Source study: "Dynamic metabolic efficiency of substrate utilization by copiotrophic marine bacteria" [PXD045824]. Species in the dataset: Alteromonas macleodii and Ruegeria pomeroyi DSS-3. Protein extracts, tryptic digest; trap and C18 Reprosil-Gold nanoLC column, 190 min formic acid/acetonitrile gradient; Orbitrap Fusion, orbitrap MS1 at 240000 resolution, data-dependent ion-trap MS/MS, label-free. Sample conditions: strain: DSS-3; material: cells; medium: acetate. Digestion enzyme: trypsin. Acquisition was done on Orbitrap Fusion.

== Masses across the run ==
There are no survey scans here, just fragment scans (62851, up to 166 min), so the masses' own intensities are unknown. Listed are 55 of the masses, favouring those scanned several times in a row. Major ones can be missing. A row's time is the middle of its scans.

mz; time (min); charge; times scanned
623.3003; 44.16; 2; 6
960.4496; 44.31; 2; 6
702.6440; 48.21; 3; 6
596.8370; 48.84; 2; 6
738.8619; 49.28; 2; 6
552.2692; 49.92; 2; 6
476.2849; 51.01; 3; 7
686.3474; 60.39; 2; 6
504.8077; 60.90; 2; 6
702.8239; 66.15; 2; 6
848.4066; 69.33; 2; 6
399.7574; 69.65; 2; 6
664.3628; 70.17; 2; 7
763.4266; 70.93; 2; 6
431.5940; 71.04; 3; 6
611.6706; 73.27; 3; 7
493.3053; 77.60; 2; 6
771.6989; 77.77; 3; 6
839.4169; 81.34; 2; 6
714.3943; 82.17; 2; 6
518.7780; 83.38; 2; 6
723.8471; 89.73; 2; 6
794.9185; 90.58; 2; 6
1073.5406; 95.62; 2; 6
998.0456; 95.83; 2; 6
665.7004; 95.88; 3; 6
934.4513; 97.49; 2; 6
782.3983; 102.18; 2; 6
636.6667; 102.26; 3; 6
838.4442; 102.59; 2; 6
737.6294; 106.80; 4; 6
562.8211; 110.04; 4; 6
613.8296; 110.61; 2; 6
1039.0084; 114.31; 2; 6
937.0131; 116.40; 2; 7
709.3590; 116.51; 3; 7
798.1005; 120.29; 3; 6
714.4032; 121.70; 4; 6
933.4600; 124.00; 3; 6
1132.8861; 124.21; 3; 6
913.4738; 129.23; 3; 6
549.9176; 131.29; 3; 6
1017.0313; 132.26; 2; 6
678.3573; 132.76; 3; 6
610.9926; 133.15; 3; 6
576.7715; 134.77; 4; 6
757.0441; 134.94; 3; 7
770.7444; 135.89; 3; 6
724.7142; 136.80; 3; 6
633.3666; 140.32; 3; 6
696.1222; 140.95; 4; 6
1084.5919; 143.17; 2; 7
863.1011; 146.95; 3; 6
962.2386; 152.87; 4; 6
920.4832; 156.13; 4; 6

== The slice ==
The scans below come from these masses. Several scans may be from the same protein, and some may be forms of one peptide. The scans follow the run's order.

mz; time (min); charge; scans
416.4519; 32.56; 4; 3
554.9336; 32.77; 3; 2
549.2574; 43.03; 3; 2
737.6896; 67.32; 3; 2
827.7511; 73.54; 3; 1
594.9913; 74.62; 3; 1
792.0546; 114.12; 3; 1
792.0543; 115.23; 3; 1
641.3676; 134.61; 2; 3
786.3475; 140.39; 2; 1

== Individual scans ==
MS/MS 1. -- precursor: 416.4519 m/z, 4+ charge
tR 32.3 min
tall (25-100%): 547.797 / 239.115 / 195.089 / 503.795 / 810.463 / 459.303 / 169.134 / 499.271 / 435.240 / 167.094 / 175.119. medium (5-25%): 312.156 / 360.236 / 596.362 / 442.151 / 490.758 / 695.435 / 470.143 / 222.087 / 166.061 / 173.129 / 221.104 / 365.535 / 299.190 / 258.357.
Possible identities:
  C(cam)GDHVPQARPQNAGR, 90%
Fragment assignments: 175.119 y1, 365.535 y10 3+, 435.240 y8 2+, 442.151 a4, 470.143 b4, 490.758 y9-NH3 2+, 499.271 y9 2+, 547.797 y10 2+
Likely interfering peptide: THPVDVHVGKR [z=3] - 239.115 b2, 360.236 y3, 459.303 y4, 596.362 y5, 695.435 y6, 810.463 y7

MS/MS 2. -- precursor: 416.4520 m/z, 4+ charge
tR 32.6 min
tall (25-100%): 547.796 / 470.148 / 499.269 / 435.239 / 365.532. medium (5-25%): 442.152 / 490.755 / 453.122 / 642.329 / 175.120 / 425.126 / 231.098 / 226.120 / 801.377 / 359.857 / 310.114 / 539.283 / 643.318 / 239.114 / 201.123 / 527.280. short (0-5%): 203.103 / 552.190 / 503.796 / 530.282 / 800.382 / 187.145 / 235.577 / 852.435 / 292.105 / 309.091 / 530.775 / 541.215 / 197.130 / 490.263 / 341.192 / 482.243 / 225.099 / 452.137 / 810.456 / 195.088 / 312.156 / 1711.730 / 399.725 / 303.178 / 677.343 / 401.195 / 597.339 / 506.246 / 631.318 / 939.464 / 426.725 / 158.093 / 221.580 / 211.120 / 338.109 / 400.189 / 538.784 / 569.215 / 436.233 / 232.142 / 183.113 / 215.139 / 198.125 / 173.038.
Same precursor as scan 1 and at about the same time. The peaks in common include that scan's b4, y1, y8 2+, y9 2+, y10 2+ and y10 3+.
Possible identities:
  C(cam)GDHVPQARPQNAGR, 99%
Fragment assignments: 158.093 y1-NH3, 175.120 y1, 197.130 VP internal, 198.125 PQ-CO internal, 226.120 PQ internal, 232.142 y2, 235.577 b4 2+, 303.178 y3, 310.114 GDH internal, 365.532 y10 3+, 399.725 y7 2+, 400.189 y4-NH3, 426.725 y8-NH3 2+, 435.239 y8 2+, 442.152 a4, 452.137 b4-H2O, 470.148 b4, 490.755 y9-NH3 2+, 499.269 y9 2+, 539.283 y10-NH3 2+, 547.796 y10 2+, 569.215 b5, 642.329 y6

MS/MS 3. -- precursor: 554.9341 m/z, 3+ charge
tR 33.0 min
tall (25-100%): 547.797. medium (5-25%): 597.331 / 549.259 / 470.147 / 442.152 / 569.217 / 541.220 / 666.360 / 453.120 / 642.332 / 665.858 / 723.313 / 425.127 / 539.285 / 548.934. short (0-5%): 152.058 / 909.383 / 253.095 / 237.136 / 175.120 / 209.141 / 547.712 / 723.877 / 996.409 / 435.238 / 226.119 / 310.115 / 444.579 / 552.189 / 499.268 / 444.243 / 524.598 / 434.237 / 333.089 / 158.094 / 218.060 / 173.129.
The same neutral mass as scan 2, in a different charge state and at about the same time. Recurring here: scan 2's b4, b5, y1, y6, y8 2+, y9 2+ and y10 2+.
Possible identities:
  C(cam)GDHVPQARPQNAGR, 99%
Fragment assignments: 158.094 y1-NH3, 175.120 y1, 209.141 HV-CO internal, 218.060 b2, 226.119 PQ internal, 237.136 HV internal, 253.095 DH internal, 310.115 GDH internal, 333.089 b3, 435.238 y8 2+, 442.152 a4, 444.243 y12 3+, 444.579 y12 3+ isotope, 470.147 b4, 499.268 y9 2+, 539.285 y10-NH3 2+, 541.220 a5, 547.797 y10 2+, 548.934 precursor-H2O 3+, 549.259 precursor-NH3 3+, 569.217 b5, 597.331 y11 2+, 642.332 y6, 665.858 y12 2+, 666.360 y12 2+ isotope

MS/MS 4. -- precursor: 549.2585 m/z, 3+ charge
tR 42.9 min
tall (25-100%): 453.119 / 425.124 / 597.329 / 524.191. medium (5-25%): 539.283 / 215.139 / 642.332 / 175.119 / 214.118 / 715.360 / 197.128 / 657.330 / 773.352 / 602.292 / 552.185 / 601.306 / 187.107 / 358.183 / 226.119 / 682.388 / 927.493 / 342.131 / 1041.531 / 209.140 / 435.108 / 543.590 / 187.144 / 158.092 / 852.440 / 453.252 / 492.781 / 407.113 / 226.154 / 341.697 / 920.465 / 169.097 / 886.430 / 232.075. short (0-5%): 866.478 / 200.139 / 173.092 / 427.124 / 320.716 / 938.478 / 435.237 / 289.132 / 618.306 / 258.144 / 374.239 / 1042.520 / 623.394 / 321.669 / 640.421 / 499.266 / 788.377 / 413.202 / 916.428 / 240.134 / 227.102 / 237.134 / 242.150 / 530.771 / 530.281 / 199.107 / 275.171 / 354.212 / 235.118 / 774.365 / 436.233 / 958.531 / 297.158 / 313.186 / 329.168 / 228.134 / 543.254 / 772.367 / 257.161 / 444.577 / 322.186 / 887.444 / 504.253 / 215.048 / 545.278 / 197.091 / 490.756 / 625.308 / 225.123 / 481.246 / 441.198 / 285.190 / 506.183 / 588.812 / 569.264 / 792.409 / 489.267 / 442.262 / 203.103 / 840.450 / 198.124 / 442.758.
Possible identities: unknown

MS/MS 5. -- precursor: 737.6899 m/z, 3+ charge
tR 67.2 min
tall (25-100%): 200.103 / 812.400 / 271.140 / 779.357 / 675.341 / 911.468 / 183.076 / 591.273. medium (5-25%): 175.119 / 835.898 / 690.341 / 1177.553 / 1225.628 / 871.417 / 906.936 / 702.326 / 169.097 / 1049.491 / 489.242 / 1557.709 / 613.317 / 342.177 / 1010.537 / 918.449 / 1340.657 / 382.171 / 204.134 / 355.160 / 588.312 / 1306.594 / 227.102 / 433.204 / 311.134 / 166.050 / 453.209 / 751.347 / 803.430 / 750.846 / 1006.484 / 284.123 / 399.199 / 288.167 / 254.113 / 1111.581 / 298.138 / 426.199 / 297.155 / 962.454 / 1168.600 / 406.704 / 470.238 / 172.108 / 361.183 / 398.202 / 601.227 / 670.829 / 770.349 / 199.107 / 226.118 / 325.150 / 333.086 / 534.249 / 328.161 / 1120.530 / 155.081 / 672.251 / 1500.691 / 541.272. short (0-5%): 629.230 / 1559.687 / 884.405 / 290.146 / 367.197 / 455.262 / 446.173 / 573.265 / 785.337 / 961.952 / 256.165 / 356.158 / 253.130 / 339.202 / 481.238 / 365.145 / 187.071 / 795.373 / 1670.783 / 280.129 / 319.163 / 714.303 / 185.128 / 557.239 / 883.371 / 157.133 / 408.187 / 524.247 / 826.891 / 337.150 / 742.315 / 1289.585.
Possible identities:
  AQAQAALGC(cam)DGGTVVHSVQADR, 99%
Fragment assignments: 157.133 AL-CO internal, 172.108 a2, 175.119 y1, 183.076 b2-NH3, 185.128 AL internal, 187.071 AD internal, 200.103 b2, 253.130 b3-H2O, 254.113 b3-NH3, 256.165 AAL internal, 271.140 b3, 290.146 y2, 328.161 QAQ internal, 333.086 GC(cam)D internal, 342.177 AQAA internal, 361.183 y3, 382.171 b4-NH3, 399.199 b4, 406.704 y7 2+, 446.173 LGC(cam)D internal, 453.209 b5-NH3, 470.238 b5, 489.242 y4, 524.247 b6-NH3, 541.272 b6, 588.312 y5, 613.317 y12 2+, 670.829 y13 2+, 675.341 y6, 750.846 y14 2+, 751.347 y14 2+ isotope, 770.349 y15-H2O 2+, 779.357 y15 2+, 795.373 y7-NH3, 812.400 y7, 826.891 y16-H2O 2+, 835.898 y16 2+, 871.417 b9, 906.936 y18 2+, 911.468 y8, 961.952 y19-H2O 2+, 962.454 y19-NH3 2+, 1006.484 y20 2+, 1010.537 y9, 1111.581 y10, 1168.600 y11, 1225.628 y12, 1340.657 y13, 1500.691 y14, 1557.709 y15, 1670.783 y16
Likely interfering peptide: APEGAMDIVGTGGDGK [z=2] - 169.097 b2, 204.134 y2, 298.138 b3, 319.163 y3, 355.160 b4, 426.199 b5, 433.204 y5, 534.249 y6, 557.239 b6, 591.273 y7, 690.341 y8, 803.430 y9, 918.449 y10, 1049.491 y11, 1120.530 y12, 1177.553 y13, 1306.594 y14

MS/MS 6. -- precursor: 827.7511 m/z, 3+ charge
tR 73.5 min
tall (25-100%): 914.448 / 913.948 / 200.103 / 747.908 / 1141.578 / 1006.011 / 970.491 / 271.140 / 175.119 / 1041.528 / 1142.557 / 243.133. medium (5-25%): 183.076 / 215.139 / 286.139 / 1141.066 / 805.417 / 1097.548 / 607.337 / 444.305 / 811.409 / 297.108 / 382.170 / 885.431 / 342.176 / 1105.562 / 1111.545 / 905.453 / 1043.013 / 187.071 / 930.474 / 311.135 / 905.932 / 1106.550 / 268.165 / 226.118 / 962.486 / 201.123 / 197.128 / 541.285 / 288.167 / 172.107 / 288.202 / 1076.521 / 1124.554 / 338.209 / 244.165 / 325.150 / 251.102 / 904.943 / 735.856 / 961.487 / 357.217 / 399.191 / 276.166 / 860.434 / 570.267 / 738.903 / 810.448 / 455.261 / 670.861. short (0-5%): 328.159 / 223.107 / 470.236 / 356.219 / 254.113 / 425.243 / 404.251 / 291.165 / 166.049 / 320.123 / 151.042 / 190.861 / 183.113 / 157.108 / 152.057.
Possible identities:
  AQAQAALGC(cam)DGGTVVHSVQADRLR selected as M+1, 99%
Fragment assignments: 157.108 y1-H2O, 172.107 a2, 175.119 y1, 183.076 b2-NH3, 183.113 TV-H2O internal, 187.071 AD internal, 200.103 b2, 201.123 TV internal, 254.113 b3-NH3, 271.140 b3, 288.202 y2, 328.159 QAQ internal, 342.176 AQAA internal, 382.170 b4-NH3, 444.305 y3, 470.236 b5, 738.903 y14-H2O 2+, 747.908 y14 2+, 805.417 y15 2+, 885.431 y16 2+, 904.943 y17-H2O 2+, 913.948 y17 2+, 914.448 y17 2+ isotope, 961.487 y18-H2O 2+, 970.491 y18 2+, 1006.011 y19 2+, 1041.528 y20 2+, 1105.562 y21 2+, 1141.066 y22 2+

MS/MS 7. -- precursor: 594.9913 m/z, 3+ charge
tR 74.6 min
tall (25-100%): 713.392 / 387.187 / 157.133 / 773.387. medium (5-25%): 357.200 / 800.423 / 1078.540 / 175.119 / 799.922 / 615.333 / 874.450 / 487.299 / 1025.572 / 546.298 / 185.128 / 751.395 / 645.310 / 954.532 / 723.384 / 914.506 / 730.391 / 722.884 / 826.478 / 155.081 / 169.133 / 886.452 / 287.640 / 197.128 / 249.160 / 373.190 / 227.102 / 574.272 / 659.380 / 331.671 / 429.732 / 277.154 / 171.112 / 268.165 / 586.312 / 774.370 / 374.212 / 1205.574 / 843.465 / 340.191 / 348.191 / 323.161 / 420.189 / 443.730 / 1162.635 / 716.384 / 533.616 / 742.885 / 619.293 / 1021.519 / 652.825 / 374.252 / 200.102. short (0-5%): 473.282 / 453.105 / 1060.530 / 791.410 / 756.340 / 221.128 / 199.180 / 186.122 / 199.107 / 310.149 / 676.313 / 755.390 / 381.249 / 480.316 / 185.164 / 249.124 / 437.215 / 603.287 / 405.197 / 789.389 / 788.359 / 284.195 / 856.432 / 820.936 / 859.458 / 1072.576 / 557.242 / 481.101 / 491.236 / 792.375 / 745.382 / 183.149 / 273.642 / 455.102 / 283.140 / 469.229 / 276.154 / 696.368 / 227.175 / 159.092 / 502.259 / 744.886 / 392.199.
Possible identities:
  AIPGPANHAQIPELAQR, 99%
Fragment assignments: 157.133 a2, 175.119 y1, 185.128 b2, 268.165 IPG internal, 283.140 PAN internal, 348.191 y6-H2O 2+, 357.200 y6 2+, 374.212 y3, 437.215 PGPAN internal, 487.299 y4, 491.236 PANHA internal, 533.616 y15 3+, 574.272 PGPANH internal, 619.293 PANHAQ internal, 696.368 y6-NH3, 713.392 y6, 722.884 y13 2+, 723.384 y13 2+ isotope, 742.885 y14-NH3 2+, 751.395 y14 2+, 791.410 y15-NH3 2+, 799.922 y15 2+, 800.423 y15 2+ isotope, 826.478 y7, 954.532 y8, 1025.572 y9, 1162.635 y10

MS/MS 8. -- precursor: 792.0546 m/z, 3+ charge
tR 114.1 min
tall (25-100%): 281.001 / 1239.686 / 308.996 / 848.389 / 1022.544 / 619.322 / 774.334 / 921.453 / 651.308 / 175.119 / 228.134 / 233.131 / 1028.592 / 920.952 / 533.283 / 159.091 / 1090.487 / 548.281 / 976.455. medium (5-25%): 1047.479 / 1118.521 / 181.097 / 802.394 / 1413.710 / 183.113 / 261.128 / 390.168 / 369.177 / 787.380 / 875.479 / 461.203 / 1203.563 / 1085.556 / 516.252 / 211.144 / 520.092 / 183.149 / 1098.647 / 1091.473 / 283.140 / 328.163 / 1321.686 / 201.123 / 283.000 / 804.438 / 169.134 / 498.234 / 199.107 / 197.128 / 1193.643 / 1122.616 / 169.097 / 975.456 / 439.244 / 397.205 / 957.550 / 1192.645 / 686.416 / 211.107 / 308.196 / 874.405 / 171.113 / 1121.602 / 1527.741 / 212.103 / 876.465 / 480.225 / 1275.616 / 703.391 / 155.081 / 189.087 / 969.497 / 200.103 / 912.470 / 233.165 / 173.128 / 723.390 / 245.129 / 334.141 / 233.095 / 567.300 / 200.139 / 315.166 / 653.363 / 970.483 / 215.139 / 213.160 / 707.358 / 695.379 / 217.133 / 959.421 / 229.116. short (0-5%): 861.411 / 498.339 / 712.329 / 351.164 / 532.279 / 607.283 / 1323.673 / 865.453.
Possible identities:
  STPTFPPLMQGVAAQGGDAPFER, 90%
Fragment assignments: 175.119 y1, 189.087 b2, 369.177 b4-H2O, 548.281 y4, 619.322 y5, 774.334 y7-NH3, 848.389 y8, 920.952 y18 2+, 921.453 y18 2+ isotope, 959.421 y9-NH3, 976.455 y9, 1047.479 y10, 1118.521 y11

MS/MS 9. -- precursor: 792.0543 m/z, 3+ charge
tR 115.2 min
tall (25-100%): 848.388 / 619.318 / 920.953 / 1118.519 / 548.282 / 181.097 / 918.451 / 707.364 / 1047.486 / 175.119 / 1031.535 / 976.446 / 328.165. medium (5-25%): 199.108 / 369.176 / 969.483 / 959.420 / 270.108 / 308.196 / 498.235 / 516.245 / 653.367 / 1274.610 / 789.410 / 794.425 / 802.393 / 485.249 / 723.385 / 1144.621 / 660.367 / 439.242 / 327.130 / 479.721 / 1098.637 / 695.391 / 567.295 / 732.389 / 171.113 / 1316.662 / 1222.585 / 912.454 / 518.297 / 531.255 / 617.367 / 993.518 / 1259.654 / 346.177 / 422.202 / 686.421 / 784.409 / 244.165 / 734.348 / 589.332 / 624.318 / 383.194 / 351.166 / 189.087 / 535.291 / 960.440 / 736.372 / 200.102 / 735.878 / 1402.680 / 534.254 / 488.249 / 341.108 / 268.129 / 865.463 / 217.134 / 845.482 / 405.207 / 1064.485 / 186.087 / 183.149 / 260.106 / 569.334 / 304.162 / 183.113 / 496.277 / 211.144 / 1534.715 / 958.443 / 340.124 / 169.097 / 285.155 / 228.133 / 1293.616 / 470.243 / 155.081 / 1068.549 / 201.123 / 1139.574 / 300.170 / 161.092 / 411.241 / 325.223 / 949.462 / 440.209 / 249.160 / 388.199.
Same precursor as scan 8. Recurring here: that scan's y1, y4, y5, y8, y9, y10, y11 and y18 2+.
Possible identities:
  STPTFPPLMQGVAAQGGDAPFER, 99%
Fragment assignments: 161.092 a2, 169.097 AP internal, 171.113 VA internal, 175.119 y1, 181.097 TP-H2O internal, 183.149 PL-CO internal, 186.087 QG internal, 189.087 b2, 199.108 TP internal, 200.102 AQ internal, 211.144 PL internal, 228.133 GVA internal, 260.106 MQ internal, 268.129 b3-H2O, 285.155 QGV internal, 304.162 y2, 308.196 PPL internal, 328.165 PTF-H2O internal, 346.177 PTF internal, 369.176 b4-H2O, 470.243 PLMQ internal, 479.721 y9-H2O 2+, 516.245 b5-H2O, 531.255 y4-NH3, 534.254 b5, 548.282 y4, 567.295 PPLMQ internal, 619.318 y5, 624.318 PPLMQG internal, 653.367 PTFPPL internal, 734.348 y6, 848.388 y8, 920.953 y18 2+, 958.443 y9-H2O, 959.420 y9-NH3, 976.446 y9, 1047.486 y10, 1118.519 y11, 1274.610 y13, 1402.680 y14

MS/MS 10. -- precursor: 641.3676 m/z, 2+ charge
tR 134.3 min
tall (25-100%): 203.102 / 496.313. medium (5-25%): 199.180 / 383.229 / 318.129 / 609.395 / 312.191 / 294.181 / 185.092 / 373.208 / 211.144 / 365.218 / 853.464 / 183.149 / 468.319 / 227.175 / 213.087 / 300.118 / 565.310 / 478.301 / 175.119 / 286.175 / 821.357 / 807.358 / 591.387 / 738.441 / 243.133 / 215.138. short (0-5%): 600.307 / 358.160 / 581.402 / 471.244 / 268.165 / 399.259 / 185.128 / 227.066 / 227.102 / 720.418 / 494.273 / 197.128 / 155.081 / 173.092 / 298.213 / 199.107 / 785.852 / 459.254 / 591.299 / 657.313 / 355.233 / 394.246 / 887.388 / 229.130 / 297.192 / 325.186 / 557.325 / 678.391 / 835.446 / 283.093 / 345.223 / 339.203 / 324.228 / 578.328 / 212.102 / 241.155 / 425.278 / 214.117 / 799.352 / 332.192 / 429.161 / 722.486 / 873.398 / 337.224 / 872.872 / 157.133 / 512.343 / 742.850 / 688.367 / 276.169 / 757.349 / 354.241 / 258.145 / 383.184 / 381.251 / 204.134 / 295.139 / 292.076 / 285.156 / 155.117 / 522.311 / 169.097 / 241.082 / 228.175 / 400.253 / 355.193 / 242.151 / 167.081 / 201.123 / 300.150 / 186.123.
Possible identities:
  LIPLTALLEDPS, 99%
Fragment assignments: 185.092 y2-H2O, 199.180 a2, 203.102 y2, 227.175 b2, 268.165 LTA-H2O internal, 286.175 LTA internal, 294.181 PLT-H2O internal, 298.213 ALL internal, 300.118 y3-H2O, 312.191 PLT internal, 318.129 y3, 324.228 b3, 358.160 LED internal, 383.229 PLTA internal, 399.259 LTAL internal, 425.278 IPLT internal, 429.161 y4-H2O, 471.244 LLED internal, 496.313 PLTAL internal, 581.402 a6, 591.387 b6-H2O, 609.395 b6, 722.486 b7

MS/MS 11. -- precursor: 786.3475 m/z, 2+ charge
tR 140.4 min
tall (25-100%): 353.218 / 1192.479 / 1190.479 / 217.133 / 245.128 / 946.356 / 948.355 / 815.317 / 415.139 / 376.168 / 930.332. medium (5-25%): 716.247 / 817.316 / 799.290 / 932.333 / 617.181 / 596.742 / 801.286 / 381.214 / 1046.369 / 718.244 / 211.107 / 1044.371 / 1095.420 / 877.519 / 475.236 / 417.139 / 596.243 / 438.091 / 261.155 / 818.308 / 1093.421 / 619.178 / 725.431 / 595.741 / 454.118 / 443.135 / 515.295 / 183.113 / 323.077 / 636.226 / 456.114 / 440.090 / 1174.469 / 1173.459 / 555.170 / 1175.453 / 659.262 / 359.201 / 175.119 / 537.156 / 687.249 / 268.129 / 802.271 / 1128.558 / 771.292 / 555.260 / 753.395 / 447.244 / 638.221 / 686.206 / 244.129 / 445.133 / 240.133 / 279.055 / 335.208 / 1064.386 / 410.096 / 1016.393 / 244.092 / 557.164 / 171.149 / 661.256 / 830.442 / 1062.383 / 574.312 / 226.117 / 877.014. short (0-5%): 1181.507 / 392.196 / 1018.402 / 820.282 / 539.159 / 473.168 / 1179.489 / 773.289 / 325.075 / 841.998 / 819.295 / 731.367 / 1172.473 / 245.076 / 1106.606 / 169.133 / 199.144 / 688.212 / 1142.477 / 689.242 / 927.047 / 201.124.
Possible identities: none found

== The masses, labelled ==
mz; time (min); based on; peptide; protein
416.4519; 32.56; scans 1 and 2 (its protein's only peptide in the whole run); C(cam)GDHVPQARPQNAGR; Amino acid ABC transporter, periplasmic substrate-binding protein, putative (Q5LT98) (rests on one peptide)
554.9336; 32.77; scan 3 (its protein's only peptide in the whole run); C(cam)GDHVPQARPQNAGR; Amino acid ABC transporter, periplasmic substrate-binding protein, putative (Q5LT98) (rests on one peptide)
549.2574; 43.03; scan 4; not assigned; -
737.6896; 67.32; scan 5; AQAQAALGC(cam)DGGTVVHSVQADR; BPL/LPL catalytic domain-containing protein (Q5LSG4)
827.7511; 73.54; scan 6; AQAQAALGC(cam)DGGTVVHSVQADRLR selected as M+1; BPL/LPL catalytic domain-containing protein (Q5LSG4)
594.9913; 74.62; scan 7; AIPGPANHAQIPELAQR; Glutathione S-transferase, putative (Q5LVY2)
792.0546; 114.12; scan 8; STPTFPPLMQGVAAQGGDAPFER; BPL/LPL catalytic domain-containing protein (Q5LSG4)
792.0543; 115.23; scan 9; STPTFPPLMQGVAAQGGDAPFER; BPL/LPL catalytic domain-containing protein (Q5LSG4)
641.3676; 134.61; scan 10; LIPLTALLEDPS; BPL/LPL catalytic domain-containing protein (Q5LSG4)
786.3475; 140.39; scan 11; not assigned; -

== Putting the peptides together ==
- Scans 5, 6, 8, 9 and 10: 4 peptides of BPL/LPL catalytic domain-containing protein (SPO1804, Q5LSG4). These scans cover residues 2-48 and 224-235 of its 235 residues.